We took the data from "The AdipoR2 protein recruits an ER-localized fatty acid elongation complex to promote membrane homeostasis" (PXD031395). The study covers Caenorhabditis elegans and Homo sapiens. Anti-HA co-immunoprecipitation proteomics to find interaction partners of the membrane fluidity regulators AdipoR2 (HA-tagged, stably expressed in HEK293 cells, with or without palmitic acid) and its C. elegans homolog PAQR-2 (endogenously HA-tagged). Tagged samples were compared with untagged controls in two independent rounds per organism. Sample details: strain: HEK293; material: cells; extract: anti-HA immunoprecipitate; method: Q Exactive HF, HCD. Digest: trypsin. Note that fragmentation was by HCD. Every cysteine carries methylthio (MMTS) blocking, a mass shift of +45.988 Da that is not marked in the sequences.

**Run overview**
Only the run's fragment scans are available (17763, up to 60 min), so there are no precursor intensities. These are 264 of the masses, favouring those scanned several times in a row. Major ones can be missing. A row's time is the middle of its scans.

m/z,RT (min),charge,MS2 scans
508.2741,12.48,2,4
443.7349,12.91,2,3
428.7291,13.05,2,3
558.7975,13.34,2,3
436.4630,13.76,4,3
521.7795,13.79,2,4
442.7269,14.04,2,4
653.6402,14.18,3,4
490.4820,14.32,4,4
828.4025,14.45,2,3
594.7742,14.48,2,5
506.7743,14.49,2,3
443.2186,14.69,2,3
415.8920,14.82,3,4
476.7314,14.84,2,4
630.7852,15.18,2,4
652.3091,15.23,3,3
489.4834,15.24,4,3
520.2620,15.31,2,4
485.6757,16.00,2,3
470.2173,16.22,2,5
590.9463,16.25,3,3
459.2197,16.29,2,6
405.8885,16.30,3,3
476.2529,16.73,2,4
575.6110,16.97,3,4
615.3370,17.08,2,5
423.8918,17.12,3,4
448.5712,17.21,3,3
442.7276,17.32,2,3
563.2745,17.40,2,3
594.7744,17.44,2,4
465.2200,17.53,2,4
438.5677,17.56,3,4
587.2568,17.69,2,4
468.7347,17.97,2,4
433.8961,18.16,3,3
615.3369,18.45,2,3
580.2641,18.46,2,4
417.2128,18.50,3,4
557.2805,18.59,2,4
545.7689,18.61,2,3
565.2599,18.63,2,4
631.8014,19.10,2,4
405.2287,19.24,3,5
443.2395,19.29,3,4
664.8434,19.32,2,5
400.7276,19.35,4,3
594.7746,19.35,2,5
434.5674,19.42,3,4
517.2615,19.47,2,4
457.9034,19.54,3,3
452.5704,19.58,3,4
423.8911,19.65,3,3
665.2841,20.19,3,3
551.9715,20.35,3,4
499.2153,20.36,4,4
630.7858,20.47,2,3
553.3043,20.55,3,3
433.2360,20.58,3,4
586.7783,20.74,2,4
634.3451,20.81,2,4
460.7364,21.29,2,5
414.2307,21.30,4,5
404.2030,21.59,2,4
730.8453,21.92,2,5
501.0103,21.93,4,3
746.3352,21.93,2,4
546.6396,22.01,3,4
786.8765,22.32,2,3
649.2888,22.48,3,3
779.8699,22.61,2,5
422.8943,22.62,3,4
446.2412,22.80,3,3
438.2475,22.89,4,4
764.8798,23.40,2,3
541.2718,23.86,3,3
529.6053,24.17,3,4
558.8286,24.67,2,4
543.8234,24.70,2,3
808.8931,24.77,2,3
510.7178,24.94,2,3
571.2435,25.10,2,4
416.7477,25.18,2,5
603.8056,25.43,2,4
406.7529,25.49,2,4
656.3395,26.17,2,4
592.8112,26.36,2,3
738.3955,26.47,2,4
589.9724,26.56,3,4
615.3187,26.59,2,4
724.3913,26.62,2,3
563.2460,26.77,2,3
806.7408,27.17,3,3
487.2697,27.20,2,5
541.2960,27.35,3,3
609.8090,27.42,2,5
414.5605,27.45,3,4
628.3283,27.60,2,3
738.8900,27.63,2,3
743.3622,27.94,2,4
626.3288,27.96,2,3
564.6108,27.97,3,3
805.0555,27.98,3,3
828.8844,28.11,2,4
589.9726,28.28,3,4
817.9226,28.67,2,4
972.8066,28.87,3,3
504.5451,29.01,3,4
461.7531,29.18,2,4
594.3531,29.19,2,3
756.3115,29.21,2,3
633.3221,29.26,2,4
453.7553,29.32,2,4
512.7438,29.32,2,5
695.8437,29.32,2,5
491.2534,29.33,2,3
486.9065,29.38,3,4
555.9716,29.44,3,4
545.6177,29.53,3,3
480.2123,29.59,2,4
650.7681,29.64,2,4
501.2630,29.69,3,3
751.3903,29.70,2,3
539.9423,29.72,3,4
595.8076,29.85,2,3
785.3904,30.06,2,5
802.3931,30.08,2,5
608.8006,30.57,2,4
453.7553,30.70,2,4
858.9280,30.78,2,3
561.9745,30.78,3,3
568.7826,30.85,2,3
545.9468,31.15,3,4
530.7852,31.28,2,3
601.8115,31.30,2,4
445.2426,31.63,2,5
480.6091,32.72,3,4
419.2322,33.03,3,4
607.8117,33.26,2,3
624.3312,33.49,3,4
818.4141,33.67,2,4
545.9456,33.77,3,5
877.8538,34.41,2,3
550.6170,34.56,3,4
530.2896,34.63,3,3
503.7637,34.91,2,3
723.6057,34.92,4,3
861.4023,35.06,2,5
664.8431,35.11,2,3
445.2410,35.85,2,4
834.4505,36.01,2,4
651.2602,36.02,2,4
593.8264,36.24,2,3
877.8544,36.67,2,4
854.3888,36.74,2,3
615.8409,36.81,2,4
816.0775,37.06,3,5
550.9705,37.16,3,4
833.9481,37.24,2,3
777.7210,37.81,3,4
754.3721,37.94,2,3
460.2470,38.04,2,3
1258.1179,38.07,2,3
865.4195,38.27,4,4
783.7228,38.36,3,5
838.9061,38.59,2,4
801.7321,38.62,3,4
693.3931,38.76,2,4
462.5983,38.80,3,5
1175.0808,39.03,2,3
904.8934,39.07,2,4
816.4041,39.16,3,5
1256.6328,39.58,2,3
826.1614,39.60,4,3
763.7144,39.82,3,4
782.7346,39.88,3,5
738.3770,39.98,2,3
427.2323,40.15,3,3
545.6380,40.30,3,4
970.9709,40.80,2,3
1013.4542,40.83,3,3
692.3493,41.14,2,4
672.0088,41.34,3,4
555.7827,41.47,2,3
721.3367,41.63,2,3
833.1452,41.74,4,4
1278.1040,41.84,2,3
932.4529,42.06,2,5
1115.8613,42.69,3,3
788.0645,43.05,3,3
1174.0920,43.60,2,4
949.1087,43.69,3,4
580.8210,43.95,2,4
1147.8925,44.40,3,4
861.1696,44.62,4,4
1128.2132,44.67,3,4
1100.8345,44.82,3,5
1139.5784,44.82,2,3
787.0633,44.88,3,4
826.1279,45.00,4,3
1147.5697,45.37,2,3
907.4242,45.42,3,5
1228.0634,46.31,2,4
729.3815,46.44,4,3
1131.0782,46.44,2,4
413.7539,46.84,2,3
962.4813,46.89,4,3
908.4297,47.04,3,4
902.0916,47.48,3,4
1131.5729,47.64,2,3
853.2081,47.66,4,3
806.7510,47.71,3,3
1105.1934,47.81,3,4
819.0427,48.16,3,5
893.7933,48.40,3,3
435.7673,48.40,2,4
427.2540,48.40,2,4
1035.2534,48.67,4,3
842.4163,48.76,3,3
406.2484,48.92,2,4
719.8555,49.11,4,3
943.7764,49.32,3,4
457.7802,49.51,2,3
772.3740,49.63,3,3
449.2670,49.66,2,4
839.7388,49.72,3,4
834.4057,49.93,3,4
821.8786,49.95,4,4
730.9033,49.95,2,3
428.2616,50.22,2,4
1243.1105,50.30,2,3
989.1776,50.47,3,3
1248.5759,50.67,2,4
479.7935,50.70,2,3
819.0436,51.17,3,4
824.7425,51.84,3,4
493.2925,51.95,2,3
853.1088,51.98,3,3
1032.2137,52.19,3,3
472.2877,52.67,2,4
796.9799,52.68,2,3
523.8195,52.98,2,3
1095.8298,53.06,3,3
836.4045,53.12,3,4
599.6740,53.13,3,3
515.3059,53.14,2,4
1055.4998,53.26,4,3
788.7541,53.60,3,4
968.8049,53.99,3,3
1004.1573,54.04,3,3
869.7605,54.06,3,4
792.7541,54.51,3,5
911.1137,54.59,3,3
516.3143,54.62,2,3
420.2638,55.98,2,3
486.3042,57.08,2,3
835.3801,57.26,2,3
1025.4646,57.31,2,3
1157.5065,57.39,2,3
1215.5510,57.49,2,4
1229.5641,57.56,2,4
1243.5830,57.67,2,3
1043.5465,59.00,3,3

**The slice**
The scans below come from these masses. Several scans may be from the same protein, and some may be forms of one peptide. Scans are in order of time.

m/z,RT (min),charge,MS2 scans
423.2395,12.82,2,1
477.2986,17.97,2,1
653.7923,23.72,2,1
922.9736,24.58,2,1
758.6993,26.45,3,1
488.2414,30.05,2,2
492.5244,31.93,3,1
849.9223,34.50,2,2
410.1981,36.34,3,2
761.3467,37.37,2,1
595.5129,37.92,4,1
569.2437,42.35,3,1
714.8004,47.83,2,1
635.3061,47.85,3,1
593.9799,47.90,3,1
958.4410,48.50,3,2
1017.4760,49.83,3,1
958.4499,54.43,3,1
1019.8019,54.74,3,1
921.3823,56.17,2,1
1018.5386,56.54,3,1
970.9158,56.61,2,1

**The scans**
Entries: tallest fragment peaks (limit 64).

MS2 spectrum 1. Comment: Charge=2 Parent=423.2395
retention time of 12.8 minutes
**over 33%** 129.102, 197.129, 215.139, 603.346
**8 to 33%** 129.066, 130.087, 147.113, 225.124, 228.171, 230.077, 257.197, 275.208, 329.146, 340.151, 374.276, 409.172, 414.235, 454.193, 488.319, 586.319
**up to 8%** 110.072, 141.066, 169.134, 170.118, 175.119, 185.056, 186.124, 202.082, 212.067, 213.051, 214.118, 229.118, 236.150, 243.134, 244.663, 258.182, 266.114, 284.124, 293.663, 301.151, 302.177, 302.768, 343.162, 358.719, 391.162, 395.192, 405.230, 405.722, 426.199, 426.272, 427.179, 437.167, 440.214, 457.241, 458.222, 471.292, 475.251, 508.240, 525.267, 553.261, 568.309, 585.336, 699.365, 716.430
Candidate: EIDNVKK
How sure: 99%
From: Keratin, type II cytoskeletal 1 (KRT1, P04264) (or a close relative), a common contaminant
Ions assigned:
129.10 y1-H2O
130.09 y1-NH3
147.11 y1
186.12 internal NV-CO
202.08 internal DN-CO
214.12 internal NV
215.14 a2
225.12 b2-H2O
228.17 internal VK
229.12 internal ID
230.08 internal DN
236.15 y4-NH3 2+
243.13 b2
244.66 y4 2+
257.20 y2-H2O
258.18 y2-NH3
275.21 y2
293.66 y5-NH3 2+
302.18 y5 2+
329.15 internal DNV
340.15 b3-H2O
343.16 internal IDN
358.72 y6 2+
374.28 y3
414.24 prec-H2O 2+
454.19 b4-H2O
457.24 internal DNVK
471.29 y4-NH3
488.32 y4
553.26 b5-H2O
585.34 y5-H2O
586.32 y5-NH3
603.35 y5
699.37 b6
716.43 y6

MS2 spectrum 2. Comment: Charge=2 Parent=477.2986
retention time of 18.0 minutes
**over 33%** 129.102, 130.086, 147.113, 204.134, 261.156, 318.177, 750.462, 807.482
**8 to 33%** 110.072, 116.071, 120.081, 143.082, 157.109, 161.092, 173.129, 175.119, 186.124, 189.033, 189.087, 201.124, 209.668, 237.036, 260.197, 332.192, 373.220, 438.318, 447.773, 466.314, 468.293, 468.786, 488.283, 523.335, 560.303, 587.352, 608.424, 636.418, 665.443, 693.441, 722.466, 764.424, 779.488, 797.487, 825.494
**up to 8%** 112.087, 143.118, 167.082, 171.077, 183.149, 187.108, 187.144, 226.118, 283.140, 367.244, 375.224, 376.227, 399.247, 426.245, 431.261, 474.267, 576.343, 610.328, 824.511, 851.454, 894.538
Candidate: RPIVGLGGGK
How sure: 99%
From: Four and a half LIM domains protein 3 (FHL3, Q13643)
Ions assigned:
112.09 imm. R-NH3
129.10 y1-H2O
130.09 y1-NH3
147.11 y1
186.12 y2-H2O
187.11 y2-NH3
204.13 y2
261.16 y3
318.18 y4
367.24 b3
399.25 y9 2+
431.26 y5
438.32 a4
466.31 b4
468.29 prec-H2O 2+
468.79 prec-NH3 2+
488.28 y6
523.34 b5
587.35 y7
608.42 a6
636.42 b6
665.44 a7
693.44 b7
722.47 a8
750.46 b8
779.49 a9
797.49 y9
807.48 b9

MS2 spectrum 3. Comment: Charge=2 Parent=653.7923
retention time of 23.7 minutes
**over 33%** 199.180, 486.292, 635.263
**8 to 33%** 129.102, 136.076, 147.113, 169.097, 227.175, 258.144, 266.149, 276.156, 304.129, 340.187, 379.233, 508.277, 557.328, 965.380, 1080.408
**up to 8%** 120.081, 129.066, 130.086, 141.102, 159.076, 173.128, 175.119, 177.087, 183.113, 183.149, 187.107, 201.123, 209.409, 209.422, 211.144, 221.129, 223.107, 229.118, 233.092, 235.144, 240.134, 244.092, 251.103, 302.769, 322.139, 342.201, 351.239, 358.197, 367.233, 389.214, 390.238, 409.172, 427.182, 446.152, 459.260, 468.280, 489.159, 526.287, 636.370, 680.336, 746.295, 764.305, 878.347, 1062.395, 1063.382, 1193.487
Candidate: ILDSNEPCGGQK
How sure: 99%
From: Alpha-2-macroglobulin-like protein 1 (A2ML1, A8K2U0)
Ions assigned:
129.10 y1-H2O
130.09 y1-NH3
147.11 y1
199.18 a2
227.18 b2
258.14 y2-NH3
342.20 b3
389.21 y4
446.15 internal DSNE
489.16 internal PCGGQ
635.26 y6
746.30 y7-H2O
764.31 y7
878.35 y8
965.38 y9
1062.40 y10-H2O
1063.38 y10-NH3
1080.41 y10
1193.49 y11

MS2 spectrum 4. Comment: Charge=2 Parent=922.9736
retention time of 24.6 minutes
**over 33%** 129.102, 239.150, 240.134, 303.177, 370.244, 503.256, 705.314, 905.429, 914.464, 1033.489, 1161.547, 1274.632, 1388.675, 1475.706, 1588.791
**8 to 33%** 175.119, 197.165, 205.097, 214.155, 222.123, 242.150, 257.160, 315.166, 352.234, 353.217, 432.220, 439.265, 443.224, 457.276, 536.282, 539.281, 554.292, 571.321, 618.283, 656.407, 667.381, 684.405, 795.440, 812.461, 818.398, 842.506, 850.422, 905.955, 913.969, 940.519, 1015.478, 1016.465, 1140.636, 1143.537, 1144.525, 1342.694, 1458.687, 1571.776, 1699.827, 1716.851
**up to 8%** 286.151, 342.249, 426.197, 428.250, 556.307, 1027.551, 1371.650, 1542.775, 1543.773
Candidate: KQISNLQQSISDAEQR
How sure: 99%
From: Keratin, type II cytoskeletal 1 (KRT1, P04264) (or a close relative), a common contaminant
Ions assigned:
175.12 y1
214.16 internal QI-CO
239.15 b2-H2O
240.13 b2-NH3
242.15 internal QI
257.16 b2
286.15 y2-NH3
303.18 y2
315.17 internal ISN
342.25 a3
352.23 b3-H2O
353.22 b3-NH3
370.24 b3
428.25 internal ISNL
432.22 y3
439.27 b4-H2O
443.22 internal QISN
457.28 b4
503.26 y4
554.29 b5-NH3
571.32 b5
618.28 y5
656.41 a6
667.38 b6-NH3
684.41 b6
705.31 y6
795.44 b7-NH3
812.46 b7
818.40 y7
850.42 y15-NH3 2+
905.43 y8
913.97 prec-H2O 2+
914.46 prec-NH3 2+
940.52 b8
1015.48 y9-H2O
1016.47 y9-NH3
1027.55 b9
1033.49 y9
1140.64 b10
1143.54 y10-H2O
1144.53 y10-NH3
1161.55 y10
1274.63 y11
1342.69 b12
1371.65 y12-NH3
1388.68 y12
1458.69 y13-NH3
1475.71 y13
1542.78 b14
1543.77 b14 isotope
1571.78 y14-NH3
1588.79 y14
1699.83 y15-NH3
1716.85 y15

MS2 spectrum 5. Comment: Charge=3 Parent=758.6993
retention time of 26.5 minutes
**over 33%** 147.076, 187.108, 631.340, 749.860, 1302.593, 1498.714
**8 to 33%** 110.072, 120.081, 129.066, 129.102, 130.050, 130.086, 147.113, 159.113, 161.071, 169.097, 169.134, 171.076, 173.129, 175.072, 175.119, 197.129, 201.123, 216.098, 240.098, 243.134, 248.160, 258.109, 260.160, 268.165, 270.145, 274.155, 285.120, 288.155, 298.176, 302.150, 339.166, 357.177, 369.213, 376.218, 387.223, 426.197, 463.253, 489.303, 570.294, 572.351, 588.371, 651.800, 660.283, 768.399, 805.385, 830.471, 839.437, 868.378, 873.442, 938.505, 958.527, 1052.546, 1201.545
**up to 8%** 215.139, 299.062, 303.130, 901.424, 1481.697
Candidate: VSVTSSSQPVTCNVAHPATNTK
How sure: 99%
Ions assigned:
110.07 imm. H
129.10 y1-H2O
130.09 y1-NH3
147.08 internal SS-CO
147.11 y1
159.11 a2
169.10 b2-H2O
169.13 internal PV-CO
173.13 internal VT-CO
175.07 internal SS
187.11 b2
197.13 internal PV
201.12 internal VT
216.10 internal SQ
248.16 y2
268.17 b3-H2O
270.15 internal PAT
285.12 internal SSQ-H2O
288.16 internal SVT
298.18 internal PVT
303.13 internal SSQ
369.21 b4-H2O
387.22 b4
463.25 y4
631.34 y6
651.80 y12 2+
660.28 internal PVTCNV
749.86 y14 2+
768.40 y7
839.44 y8
938.51 y9
1052.55 y10
1201.55 y11
1302.59 y12
1481.70 y14-NH3
1498.71 y14

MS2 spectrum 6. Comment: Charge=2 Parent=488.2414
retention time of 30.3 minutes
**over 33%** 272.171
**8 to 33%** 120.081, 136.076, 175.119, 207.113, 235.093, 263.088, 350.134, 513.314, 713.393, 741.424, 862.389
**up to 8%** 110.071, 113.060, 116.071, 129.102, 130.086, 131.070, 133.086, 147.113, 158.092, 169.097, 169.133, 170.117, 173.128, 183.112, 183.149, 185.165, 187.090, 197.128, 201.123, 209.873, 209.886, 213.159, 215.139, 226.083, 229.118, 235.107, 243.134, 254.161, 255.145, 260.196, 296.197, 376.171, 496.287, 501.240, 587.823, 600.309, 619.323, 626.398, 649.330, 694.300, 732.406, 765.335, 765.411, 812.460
Candidate: ICLVNDPR
How sure: 99%
From: Bleomycin hydrolase (BLMH, Q13867)
Ions assigned:
158.09 y1-NH3
175.12 y1
185.17 internal LV-CO
213.16 internal LV
235.09 a2
254.16 y2-H2O
255.15 y2-NH3
263.09 b2
272.17 y2
376.17 b3
501.24 y4
600.31 y5
713.39 y6
862.39 y7

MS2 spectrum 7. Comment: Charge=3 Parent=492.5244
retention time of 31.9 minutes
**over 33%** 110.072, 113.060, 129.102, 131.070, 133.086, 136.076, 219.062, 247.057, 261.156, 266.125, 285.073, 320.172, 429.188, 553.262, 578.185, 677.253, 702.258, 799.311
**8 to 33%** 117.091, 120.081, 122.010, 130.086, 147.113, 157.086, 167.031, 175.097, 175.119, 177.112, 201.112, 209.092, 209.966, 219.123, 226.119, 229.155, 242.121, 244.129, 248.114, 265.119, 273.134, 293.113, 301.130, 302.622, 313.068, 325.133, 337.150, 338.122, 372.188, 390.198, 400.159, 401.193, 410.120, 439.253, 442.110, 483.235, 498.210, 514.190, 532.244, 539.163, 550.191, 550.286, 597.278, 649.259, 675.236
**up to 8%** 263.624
Candidate: GAHYCVPCYENK
How sure: 99%
From: Four and a half LIM domains protein 3 (FHL3, Q13643)
Ions assigned:
110.07 imm. H
129.10 y1-H2O
130.09 y1-NH3
136.08 imm. Y
147.11 y1
219.06 internal PC-CO
244.13 y2-NH3
247.06 internal PC
248.11 b3-H2O
261.16 y2
265.12 internal YE-CO
266.13 b3
273.13 internal HY-CO
285.07 internal YC-CO
293.11 internal YE
301.13 internal HY
313.07 internal YC
372.19 y3-H2O
390.20 y3
400.16 y6 2+
401.19 a4
410.12 internal PCY
429.19 b4
442.11 internal CYE
539.16 internal PCYE
550.19 a5
553.26 y4
578.19 b5
649.26 a6
677.25 b6
702.26 y5
799.31 y6

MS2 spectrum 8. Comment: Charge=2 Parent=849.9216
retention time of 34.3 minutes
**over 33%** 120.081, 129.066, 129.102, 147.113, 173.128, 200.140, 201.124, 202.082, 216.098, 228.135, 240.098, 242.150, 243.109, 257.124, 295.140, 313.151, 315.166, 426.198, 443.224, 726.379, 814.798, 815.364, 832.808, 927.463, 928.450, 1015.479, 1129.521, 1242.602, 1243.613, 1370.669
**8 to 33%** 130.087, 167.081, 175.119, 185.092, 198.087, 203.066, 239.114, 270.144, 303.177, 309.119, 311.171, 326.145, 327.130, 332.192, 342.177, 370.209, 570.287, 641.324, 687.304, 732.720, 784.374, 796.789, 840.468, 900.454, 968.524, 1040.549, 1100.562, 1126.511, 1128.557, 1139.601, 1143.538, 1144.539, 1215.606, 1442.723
Candidate: QISNLQQSISD[Dehydrated]AEQR
How sure: 50%
Other possibilities: QISNLQQSISDAE[Dehydrated]QR - 20%; QISNLQQSIS[Dehydrated]DAEQR - 15%
From: Keratin, type II cytoskeletal 1 (KRT1, P04264) (or a close relative), a common contaminant
Ions assigned for the first candidate:
175.12 y1
242.15 b2
303.18 y2
311.17 b3-H2O
426.20 b4-NH3
443.22 b4
687.30 y6
1015.48 y9
1126.51 y10-NH3
1143.54 y10
1144.54 y10 isotope
1370.67 y12

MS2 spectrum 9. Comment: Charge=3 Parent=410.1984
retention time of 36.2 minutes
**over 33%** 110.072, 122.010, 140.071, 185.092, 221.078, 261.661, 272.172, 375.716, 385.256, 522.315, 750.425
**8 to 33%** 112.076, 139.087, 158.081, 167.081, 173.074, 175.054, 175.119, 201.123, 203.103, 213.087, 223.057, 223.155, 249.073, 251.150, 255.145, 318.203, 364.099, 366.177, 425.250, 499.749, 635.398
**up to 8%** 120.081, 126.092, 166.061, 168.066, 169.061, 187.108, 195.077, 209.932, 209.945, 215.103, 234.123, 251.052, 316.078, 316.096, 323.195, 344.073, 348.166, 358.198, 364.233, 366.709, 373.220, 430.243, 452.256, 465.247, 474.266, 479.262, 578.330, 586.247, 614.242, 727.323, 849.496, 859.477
Candidate: ETCVDLHLPR
How sure: 99%
From: Serpin B4 (SERPINB4, P48594)
Ions assigned:
110.07 imm. H
175.12 y1
187.11 internal VD-CO
203.10 a2
213.09 b2-H2O
215.10 internal VD
221.08 internal CV-CO
223.06 internal TC-CO
223.16 internal LH-CO
249.07 internal CV
251.05 internal TC
251.15 internal LH
255.15 y2-NH3
261.66 y4 2+
272.17 y2
318.20 y5 2+
364.10 internal CVD
364.23 internal LHL
366.18 internal DLH
366.71 y6-H2O 2+
375.72 y6 2+
385.26 y3
425.25 y7 2+
465.25 internal VDLH
479.26 internal DLHL
499.75 y8 2+
522.32 y4
635.40 y5
750.43 y6
849.50 y7

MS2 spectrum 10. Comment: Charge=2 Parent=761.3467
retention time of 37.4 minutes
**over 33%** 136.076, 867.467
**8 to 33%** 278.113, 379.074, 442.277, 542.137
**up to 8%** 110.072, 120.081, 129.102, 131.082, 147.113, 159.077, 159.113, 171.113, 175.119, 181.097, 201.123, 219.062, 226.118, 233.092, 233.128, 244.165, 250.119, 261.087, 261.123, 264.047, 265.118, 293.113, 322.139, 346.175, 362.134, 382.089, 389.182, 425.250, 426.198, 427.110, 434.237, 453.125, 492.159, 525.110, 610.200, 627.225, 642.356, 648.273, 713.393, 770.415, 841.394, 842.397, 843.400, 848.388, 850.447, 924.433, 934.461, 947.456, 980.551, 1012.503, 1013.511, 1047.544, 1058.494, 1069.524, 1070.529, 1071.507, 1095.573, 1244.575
Candidate: YNCDIPGAAEPVAR
How sure: 99%
From: Enhancer of filamentation 1 (NEDD9, Q14511)
Ions assigned:
136.08 imm. Y
171.11 internal VA
175.12 y1
226.12 internal PGA
250.12 a2
261.09 b2-NH3
264.05 internal NC
278.11 b2
379.07 internal NCD
425.25 y4-NH3
426.20 internal PGAAE
427.11 b3
434.24 y9 2+
442.28 y4
492.16 internal NCDI
525.11 b4-NH3
542.14 b4
642.36 y6
713.39 y7
770.42 y8
850.45 y9-NH3
867.47 y9
980.55 y10
1095.57 y11
1244.58 y12

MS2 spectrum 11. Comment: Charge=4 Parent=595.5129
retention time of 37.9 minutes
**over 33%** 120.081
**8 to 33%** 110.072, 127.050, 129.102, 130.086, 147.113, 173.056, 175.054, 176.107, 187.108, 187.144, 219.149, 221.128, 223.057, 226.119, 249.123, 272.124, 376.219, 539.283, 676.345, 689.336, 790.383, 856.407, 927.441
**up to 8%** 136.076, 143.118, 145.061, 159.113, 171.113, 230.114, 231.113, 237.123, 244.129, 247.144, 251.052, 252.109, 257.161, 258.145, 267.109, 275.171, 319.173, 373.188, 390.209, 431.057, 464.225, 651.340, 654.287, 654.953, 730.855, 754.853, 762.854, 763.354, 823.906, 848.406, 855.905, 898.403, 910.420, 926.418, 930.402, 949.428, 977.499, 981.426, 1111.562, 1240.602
Candidate: GDVFTCSVM[Oxidation]HEALHNHYTQK
How sure: 99%
Ions assigned:
110.07 imm. H
120.08 imm. F
129.10 y1-H2O
130.09 y1-NH3
136.08 imm. Y
145.06 a2
147.11 y1
159.11 internal SV-CO
173.06 b2
187.11 internal SV
219.15 internal VF-CO
221.13 internal FT-CO
223.06 internal TC-CO
226.12 y5 3+
230.11 internal TQ
231.11 internal FT-H2O
244.13 a3
247.14 internal VF
249.12 internal FT
251.05 internal TC
252.11 internal HN
257.16 y2-H2O
258.15 y2-NH3
267.11 internal HE
272.12 b3
275.17 y2
376.22 y3
464.23 y7 2+
539.28 y4
654.29 y16 3+
676.35 y5
689.34 y11 2+
730.86 y12-CH4SO 2+
762.85 y12 2+
763.35 y12 2+ isotope
790.38 y6
823.91 y14-CH4SO 2+
855.91 y14 2+
856.41 y14 2+ isotope
898.40 y15-CH4SO 2+
910.42 y7-NH3
927.44 y7
930.40 y15 2+
1111.56 y9
1240.60 y10

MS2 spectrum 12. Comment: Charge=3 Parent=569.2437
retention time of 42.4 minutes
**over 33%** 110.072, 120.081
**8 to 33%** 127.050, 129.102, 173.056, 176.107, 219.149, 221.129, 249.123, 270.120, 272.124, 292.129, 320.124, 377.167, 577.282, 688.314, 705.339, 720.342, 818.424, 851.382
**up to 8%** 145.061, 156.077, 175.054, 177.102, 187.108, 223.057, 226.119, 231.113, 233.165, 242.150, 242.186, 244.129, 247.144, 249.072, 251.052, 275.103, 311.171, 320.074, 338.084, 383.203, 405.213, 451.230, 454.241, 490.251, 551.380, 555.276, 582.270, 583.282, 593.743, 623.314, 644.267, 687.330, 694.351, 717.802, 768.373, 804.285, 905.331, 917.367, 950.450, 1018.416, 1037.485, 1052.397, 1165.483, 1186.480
Relative to scan 11, the neutral mass is about 673.31 Da lighter. The peaks in common include scan 11's b2 and b3. Shifted by that mass, divided by the ion's charge: that scan's y15 2+ to 593.74 (y10 2+ here).
Candidate: GDVFTCSVMHEALHN
How sure: 99%
Ions assigned:
110.07 imm. H
120.08 imm. F
127.05 y2-NH3 2+
145.06 a2
173.06 b2
187.11 internal SV
219.15 internal VF-CO
221.13 internal FT-CO
223.06 internal TC-CO
231.11 internal FT-H2O
244.13 a3
247.14 internal VF
249.12 internal FT
251.05 internal TC
270.12 y2
272.12 b3
320.07 internal TCS-H2O
338.08 internal TCS
383.20 y3
451.23 internal HEAL
454.24 y4
583.28 y5
593.74 y10 2+
644.27 y11 2+
717.80 y12 2+
720.34 y6
851.38 y7
950.45 y8
1037.49 y9
1186.48 y10

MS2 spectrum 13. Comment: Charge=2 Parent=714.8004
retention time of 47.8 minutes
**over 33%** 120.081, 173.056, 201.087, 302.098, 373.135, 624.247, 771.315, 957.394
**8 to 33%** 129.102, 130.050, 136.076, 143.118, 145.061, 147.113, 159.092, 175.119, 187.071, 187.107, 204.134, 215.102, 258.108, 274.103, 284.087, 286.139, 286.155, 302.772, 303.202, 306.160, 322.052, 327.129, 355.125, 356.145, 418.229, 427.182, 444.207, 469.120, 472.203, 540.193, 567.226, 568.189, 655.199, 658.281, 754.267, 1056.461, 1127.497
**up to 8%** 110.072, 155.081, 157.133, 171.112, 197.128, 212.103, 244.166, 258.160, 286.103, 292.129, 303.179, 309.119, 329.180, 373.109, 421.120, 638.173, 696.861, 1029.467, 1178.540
Candidate: DGEAVWFGCDVGK
How sure: 99%
From: Bleomycin hydrolase (BLMH, Q13867)
Ions assigned:
120.08 imm. F
129.10 y1-H2O
143.12 internal AV-CO
145.06 a2
147.11 y1
159.09 imm. W
171.11 internal AV
173.06 b2
187.07 internal GE
187.11 y2-NH3
201.09 internal EA
204.13 y2
215.10 internal DV
258.11 internal GEA
258.16 internal VW-CO
274.10 a3
284.09 b3-H2O
286.16 internal VW
302.10 b3
303.20 y3
322.05 internal GCD
355.13 b4-H2O
373.14 b4
418.23 y4
421.12 internal GCDV
444.21 a5
469.12 internal FGCD
472.20 b5
567.23 y5
624.25 y6
658.28 b6
771.32 y7
957.39 y8
1056.46 y9
1127.50 y10

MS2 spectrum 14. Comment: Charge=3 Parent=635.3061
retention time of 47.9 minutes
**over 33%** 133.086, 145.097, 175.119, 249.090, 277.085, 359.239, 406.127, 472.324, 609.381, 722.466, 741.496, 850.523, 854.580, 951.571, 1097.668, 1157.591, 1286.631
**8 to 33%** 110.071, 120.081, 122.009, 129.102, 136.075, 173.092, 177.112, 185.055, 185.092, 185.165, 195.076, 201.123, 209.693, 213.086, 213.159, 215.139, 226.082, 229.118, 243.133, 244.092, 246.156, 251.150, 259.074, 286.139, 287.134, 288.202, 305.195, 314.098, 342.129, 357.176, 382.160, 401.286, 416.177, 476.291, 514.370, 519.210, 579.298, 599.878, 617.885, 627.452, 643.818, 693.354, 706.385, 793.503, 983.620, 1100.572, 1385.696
Candidate: M[Oxidation]EEIVEGCTGALHILAR
How sure: 99%
From: Junction plakoglobin (JUP, P14923) (or a close relative)
Ions assigned:
110.07 imm. H
175.12 y1
185.17 internal IV-CO
201.12 internal VE-CO
213.09 b2-CH4SO
213.16 internal IV
215.14 internal EI-CO
229.12 internal VE
243.13 internal EI
246.16 y2
249.09 a2
251.15 internal LH
259.07 b2-H2O
277.09 b2
286.14 internal VEG
305.20 y5 2+
342.13 b3-CH4SO
359.24 y3
406.13 b3
472.32 y4
476.29 y9 2+
519.21 b4
579.30 y11 2+
609.38 y5
643.82 y12 2+
693.35 y13 2+
722.47 y6
793.50 y7
850.52 y8
951.57 y9
1100.57 y10
1157.59 y11
1286.63 y12
1385.70 y13

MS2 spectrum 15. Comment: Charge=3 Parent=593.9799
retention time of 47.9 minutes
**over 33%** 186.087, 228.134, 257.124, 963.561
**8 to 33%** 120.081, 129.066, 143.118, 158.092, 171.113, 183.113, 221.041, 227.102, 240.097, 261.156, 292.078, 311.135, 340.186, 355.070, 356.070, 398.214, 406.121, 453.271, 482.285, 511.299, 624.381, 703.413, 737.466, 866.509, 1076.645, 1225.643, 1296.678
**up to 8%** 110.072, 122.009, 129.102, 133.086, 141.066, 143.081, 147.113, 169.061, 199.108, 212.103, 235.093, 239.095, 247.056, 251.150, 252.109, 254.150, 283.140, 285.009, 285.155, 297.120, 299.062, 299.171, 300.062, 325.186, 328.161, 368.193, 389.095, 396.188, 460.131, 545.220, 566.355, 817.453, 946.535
Candidate: GAVANAACLPELILHNK
How sure: 99%
From: Enhancer of filamentation 1 (NEDD9, Q14511)
Ions assigned:
110.07 imm. H
129.07 b2
129.10 y1-H2O
143.08 internal AA
143.12 internal AV-CO
147.11 y1
158.09 internal AN-CO
171.11 internal AV
186.09 internal AN
199.11 internal PE-CO
221.04 internal AC
227.10 internal PE
228.13 b3
251.15 internal LH
252.11 internal HN
257.12 internal ANA
261.16 y2
285.16 internal VAN
292.08 internal AAC
299.17 b4
328.16 internal ANAA
340.19 internal LPE
396.19 b5-NH3
398.21 y3
406.12 internal NAAC
453.27 internal LPEL
482.29 y8 2+
511.30 y4
566.36 internal PELIL
624.38 y5
703.41 internal PELILH
737.47 y6
866.51 y7
946.54 y8-NH3
963.56 y8
1076.65 y9
1225.64 y10
1296.68 y11

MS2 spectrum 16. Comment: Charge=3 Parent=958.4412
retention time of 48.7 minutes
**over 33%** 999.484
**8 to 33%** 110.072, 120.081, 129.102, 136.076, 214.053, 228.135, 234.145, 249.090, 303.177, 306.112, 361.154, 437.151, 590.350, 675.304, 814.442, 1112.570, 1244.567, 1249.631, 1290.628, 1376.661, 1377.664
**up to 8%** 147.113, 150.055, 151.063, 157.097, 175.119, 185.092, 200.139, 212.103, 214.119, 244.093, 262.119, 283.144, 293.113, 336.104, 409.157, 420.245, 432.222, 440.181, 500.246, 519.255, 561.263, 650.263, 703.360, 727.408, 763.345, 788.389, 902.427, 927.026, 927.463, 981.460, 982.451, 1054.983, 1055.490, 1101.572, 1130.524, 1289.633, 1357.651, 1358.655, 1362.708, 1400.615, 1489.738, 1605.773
Candidate: TM[Oxidation]GMVNIFNGDADLSGMTWSHGLSVSK isolated at M+2
How sure: 85%
Other possibilities: TM[Oxidation]GMVNIFN[Deamidated]GDADLSGMTWSHGLSVSK isolated at M+1 - 10%
From: Serpin B4 (SERPINB4, P48594)
Ions assigned for the first candidate:
110.07 imm. H
120.08 imm. F
129.10 y1-H2O
147.11 y1
185.09 b2-CH4SO
234.15 y2
244.09 internal GDA
249.09 b2
306.11 b3
336.10 internal M[Oxidation]GM
409.16 a4
420.25 y4
432.22 internal IFNG
437.15 b4
590.35 y6
650.26 b6
727.41 y7
763.35 b7
814.44 y8
981.46 y19 2+
1054.98 y20 2+
1055.49 y20 2+ isotope
1101.57 y10
1289.63 y12
1290.63 y12 isotope
1358.66 y13-H2O
1376.66 y13
1377.66 y13 isotope
1489.74 y14

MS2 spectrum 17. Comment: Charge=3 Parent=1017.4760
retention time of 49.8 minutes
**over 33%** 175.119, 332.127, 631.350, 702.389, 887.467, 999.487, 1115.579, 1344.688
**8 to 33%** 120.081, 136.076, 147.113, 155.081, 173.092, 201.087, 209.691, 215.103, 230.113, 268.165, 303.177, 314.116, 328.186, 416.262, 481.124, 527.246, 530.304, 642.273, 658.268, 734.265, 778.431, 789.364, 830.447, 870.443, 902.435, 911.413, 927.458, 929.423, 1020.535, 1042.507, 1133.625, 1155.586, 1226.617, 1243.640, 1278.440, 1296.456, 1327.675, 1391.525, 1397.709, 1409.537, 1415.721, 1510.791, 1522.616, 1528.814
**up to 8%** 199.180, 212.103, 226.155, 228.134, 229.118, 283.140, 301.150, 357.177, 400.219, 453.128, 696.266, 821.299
Candidate: EAMCPGVSGEDSSLLLATQVEGQATNLQR
How sure: 99%
From: Junction plakoglobin (JUP, P14923)
Ions assigned:
155.08 internal PG
173.09 a2
175.12 y1
201.09 b2
212.10 internal TQ-H2O
228.13 internal QV
229.12 internal VE
230.11 internal TQ
283.14 internal ATQ-H2O
301.15 internal ATQ
303.18 y2
314.12 b3-H2O
332.13 b3
357.18 internal QVE
400.22 internal ATQV
416.26 y3
453.13 a4
481.12 b4
527.25 internal PGVSGE
530.30 y4
631.35 y5
702.39 y6
734.27 b7
821.30 b8
830.45 y7
870.44 y8-NH3
887.47 y8
999.49 y9-NH3
1115.58 y10
1226.62 y11-NH3
1243.64 y11
1278.44 b13-H2O
1296.46 b13
1344.69 y12
1391.53 b14-H2O
1397.71 y13-H2O
1409.54 b14
1415.72 y13
1510.79 y14-H2O
1522.62 b15
1528.81 y14

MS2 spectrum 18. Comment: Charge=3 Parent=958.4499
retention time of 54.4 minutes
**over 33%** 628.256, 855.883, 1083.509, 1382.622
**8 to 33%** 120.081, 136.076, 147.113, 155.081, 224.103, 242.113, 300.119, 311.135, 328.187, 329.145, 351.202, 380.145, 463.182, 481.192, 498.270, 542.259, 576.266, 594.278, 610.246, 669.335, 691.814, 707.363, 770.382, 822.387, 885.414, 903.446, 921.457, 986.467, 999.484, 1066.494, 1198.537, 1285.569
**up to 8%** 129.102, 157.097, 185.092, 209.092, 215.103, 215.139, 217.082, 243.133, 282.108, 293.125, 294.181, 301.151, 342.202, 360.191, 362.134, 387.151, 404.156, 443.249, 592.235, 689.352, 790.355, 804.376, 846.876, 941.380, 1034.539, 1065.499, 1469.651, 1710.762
Candidate: TDYTLLDVLEPGSSPSDPTDTGNFGFK
How sure: 99%
From: Gasdermin-A (GSDMA, Q96QA5)
Ions assigned:
120.08 imm. F
129.10 y1-H2O
136.08 imm. Y
147.11 y1
155.08 internal PG
157.10 internal SP-CO
185.09 internal SP
215.10 internal DV
215.14 internal TL
217.08 b2
224.10 internal PGS-H2O
242.11 internal PGS
243.13 internal LE
282.11 internal PSD-H2O
294.18 y2
300.12 internal PSD
328.19 internal LDV
329.15 internal PGSS
342.20 internal LLD
351.20 y3
362.13 b3-H2O
380.15 b3
387.15 internal SPSD
443.25 internal TLLD
463.18 b4-H2O
481.19 b4
498.27 y4
542.26 y10 2+
576.27 b5-H2O
594.28 b5
669.34 y6
689.35 b6-H2O
691.81 y13 2+
707.36 b6
770.38 y7
804.38 b7-H2O
822.39 b7
846.88 y17-H2O 2+
855.88 y17 2+
885.41 y8
903.45 b8-H2O
921.46 b8
1034.54 b9
1065.50 y10-H2O
1066.49 y10-H2O isotope
1083.51 y10
1198.54 y11
1285.57 y12
1382.62 y13
1469.65 y14
1710.76 y17

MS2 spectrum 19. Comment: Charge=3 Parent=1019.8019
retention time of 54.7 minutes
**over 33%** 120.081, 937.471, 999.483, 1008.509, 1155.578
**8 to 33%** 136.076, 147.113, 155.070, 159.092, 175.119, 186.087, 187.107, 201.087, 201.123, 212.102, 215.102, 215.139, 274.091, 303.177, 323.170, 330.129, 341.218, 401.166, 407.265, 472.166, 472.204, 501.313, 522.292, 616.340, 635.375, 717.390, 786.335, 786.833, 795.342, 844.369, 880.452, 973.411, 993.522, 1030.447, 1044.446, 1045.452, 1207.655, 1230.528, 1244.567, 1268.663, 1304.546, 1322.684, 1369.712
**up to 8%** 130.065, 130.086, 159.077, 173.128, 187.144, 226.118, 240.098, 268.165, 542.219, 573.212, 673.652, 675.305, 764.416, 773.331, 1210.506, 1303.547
Candidate: AEPPQCTSLAWSADGQTLFAGYTDNLVR
How sure: 90%
From: Small ribosomal subunit protein RACK1 (RACK1, P63244)
Ions assigned:
120.08 imm. F
136.08 imm. Y
159.08 internal SA
159.09 imm. W
173.13 internal SL-CO
175.12 y1
186.09 internal GQ
187.14 internal TL-CO
201.09 b2
201.12 internal SL
215.14 internal TL
226.12 internal PQ
323.17 internal PPQ
472.17 internal PPQC
501.31 y4
573.21 internal PPQCT
616.34 y5
717.39 y6
880.45 y7
937.47 y8
973.41 b9
1008.51 y9
1044.45 b10
1045.45 b10 isotope
1155.58 y10
1230.53 b11
1268.66 y11
1369.71 y12

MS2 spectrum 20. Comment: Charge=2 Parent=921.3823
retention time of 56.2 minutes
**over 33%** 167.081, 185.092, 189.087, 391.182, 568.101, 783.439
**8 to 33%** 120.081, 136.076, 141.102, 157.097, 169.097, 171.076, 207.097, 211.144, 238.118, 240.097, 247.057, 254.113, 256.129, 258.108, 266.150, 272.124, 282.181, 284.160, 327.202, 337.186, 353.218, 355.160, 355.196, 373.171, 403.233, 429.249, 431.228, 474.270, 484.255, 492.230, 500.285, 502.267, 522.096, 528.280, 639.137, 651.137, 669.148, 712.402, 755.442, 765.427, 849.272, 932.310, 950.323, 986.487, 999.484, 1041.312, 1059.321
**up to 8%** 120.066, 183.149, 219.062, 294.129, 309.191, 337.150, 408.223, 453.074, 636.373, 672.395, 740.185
Candidate: APSVFPLAPCCGDTPSST
How sure: 99%
Ions assigned:
120.07 y1
120.08 imm. F
141.10 a2
169.10 b2
189.09 y2-H2O
207.10 y2
238.12 b3-H2O
254.11 internal PSS-H2O
256.13 b3
266.15 internal PSV-H2O
272.12 internal PSS
282.18 internal PLA
284.16 internal PSV
294.13 y3
327.20 a4
337.19 b4-H2O
355.20 b4
373.17 y4-H2O
391.18 y4
429.25 internal FPLA
431.23 internal PSVF
453.07 internal PCCG
474.27 a5
484.26 b5-H2O
492.23 y5
502.27 b5
528.28 internal PSVFP
568.10 internal PCCGD
669.15 internal PCCGDT
712.40 b7
755.44 a8
765.43 b8-H2O
783.44 b8
1041.31 y10-H2O
1059.32 y10

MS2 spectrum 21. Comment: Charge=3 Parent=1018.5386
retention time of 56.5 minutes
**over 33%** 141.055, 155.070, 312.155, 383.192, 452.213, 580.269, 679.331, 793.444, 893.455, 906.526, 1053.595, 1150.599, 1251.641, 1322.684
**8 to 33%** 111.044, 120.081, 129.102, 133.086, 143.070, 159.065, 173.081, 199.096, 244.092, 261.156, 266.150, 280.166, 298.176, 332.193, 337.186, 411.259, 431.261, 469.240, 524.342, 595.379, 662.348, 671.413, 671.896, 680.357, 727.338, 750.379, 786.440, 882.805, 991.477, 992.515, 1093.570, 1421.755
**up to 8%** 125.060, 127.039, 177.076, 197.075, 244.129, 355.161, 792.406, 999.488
Candidate: DPVAPTVLIFPPAADQVATGTVTIVCVANK
How sure: 99%
Ions assigned:
120.08 imm. F
129.10 y1-H2O
244.09 internal DQ
244.13 y2-NH3
261.16 y2
266.15 internal PPA
280.17 internal PTV-H2O
298.18 internal PTV
312.16 b3
332.19 y3
337.19 internal PPAA
355.16 internal PAAD
383.19 b4
411.26 internal PTVL
431.26 y4
452.21 internal PPAAD
524.34 internal PTVLI
580.27 internal PPAADQ
662.35 b7-H2O
671.41 internal PTVLIF
679.33 y6
680.36 b7
792.41 y7
793.44 b8
893.46 y8
906.53 b9
992.52 y9
1053.60 b10
1093.57 y10
1150.60 y11
1251.64 y12
1322.68 y13
1421.76 y14

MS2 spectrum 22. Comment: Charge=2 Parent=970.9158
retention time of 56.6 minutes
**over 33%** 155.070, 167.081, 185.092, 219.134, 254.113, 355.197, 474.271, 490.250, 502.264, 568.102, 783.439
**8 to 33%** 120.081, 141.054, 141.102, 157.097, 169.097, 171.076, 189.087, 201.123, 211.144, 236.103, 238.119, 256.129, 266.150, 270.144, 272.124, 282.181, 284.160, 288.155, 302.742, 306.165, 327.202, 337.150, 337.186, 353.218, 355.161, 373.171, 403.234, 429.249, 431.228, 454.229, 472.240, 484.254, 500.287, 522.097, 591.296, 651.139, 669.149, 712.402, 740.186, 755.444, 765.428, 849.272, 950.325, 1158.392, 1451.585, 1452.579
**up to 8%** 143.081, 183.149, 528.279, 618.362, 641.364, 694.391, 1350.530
Compared with scan 20, this peptide measures about 99.07 Da heavier. Recurring here: scan 20's b2, b3, b4, b5, b7 and b8. Moved by the same mass: that scan's y1 to 219.13 (y2 here), y2 to 306.17 (y3 here), y4 to 490.25 (y5 here), y5 to 591.30 (y6 here), y10 to 1158.39 (y11 here).
Candidate: APSVFPLAPCCGDTPSSTV
How sure: 99%
Ions assigned:
120.08 imm. F
141.10 a2
169.10 b2
201.12 y2-H2O
219.13 y2
238.12 b3-H2O
254.11 internal PSS-H2O
256.13 b3
266.15 internal PSV-H2O
272.12 internal PSS
282.18 internal PLA
284.16 internal PSV
288.16 y3-H2O
306.17 y3
327.20 a4
337.19 b4-H2O
355.20 b4
373.17 internal TPSS
429.25 internal FPLA
431.23 internal PSVF
472.24 y5-H2O
474.27 a5
484.25 b5-H2O
490.25 y5
502.26 b5
528.28 internal PSVFP
568.10 internal PCCGD
591.30 y6
641.36 internal PSVFPL
669.15 internal PCCGDT
694.39 b7-H2O
712.40 b7
755.44 a8
765.43 b8-H2O
783.44 b8
1158.39 y11
1350.53 b13
1451.59 b14
1452.58 b14 isotope

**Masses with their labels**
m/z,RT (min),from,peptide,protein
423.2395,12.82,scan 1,EIDNVKK,"KRT1 (or a close relative), a contaminant"
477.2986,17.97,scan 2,RPIVGLGGGK,FHL3
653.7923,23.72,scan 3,ILDSNEPCGGQK,A2ML1
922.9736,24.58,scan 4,KQISNLQQSISDAEQR,"KRT1 (or a close relative), a contaminant"
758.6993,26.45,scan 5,VSVTSSSQPVTCNVAHPATNTK,-
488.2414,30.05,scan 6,ICLVNDPR,BLMH
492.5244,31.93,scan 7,GAHYCVPCYENK,FHL3
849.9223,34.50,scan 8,QISNLQQSISD[Dehydrated]AEQR (site uncertain),"KRT1 (or a close relative), a contaminant"
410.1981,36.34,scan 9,ETCVDLHLPR,SERPINB4
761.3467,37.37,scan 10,YNCDIPGAAEPVAR,NEDD9
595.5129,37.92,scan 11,GDVFTCSVM[Oxidation]HEALHNHYTQK,-
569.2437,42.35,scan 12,GDVFTCSVMHEALHN,-
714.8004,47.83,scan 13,DGEAVWFGCDVGK,BLMH
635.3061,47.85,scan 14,M[Oxidation]EEIVEGCTGALHILAR,JUP (or a close relative)
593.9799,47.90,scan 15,GAVANAACLPELILHNK,NEDD9
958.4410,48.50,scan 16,TM[Oxidation]GMVNIFNGDADLSGMTWSHGLSVSK isolated at M+2,SERPINB4
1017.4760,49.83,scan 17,EAMCPGVSGEDSSLLLATQVEGQATNLQR,JUP
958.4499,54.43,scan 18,TDYTLLDVLEPGSSPSDPTDTGNFGFK,GSDMA
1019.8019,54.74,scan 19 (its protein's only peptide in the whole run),AEPPQCTSLAWSADGQTLFAGYTDNLVR,RACK1 (rests on one peptide)
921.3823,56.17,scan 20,APSVFPLAPCCGDTPSST,-
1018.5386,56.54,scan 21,DPVAPTVLIFPPAADQVATGTVTIVCVANK,-
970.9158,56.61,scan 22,APSVFPLAPCCGDTPSSTV,-

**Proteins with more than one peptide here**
- Scans 1, 4 and 8: 3 peptides of Keratin, type II cytoskeletal 1 (KRT1, P04264), a common contaminant. These scans cover residues 411-432 of its 644 residues. 1 of the peptides could also come from a close relative.
- Scans 2 and 7: 2 peptides of Four and a half LIM domains protein 3 (FHL3, Q13643). These scans cover residues 146-157 and 226-235 of its 280 residues.
- Scans 6 and 13: 2 peptides of Bleomycin hydrolase (BLMH, Q13867). These scans cover residues 268-275 and 318-330 of its 455 residues.
- Scans 9 and 16: 2 peptides of Serpin B4 (SERPINB4, P48594). These scans cover residues 277-286 and 301-327 of its 390 residues.
- Scans 10 and 15: 2 peptides of Enhancer of filamentation 1 (NEDD9, Q14511). These scans cover residues 279-292 and 468-484 of its 834 residues.
- Scans 14 and 17: 2 peptides of Junction plakoglobin (JUP, P14923). These scans cover residues 87-115 and 556-572 of its 745 residues. 1 of the peptides could also come from a close relative.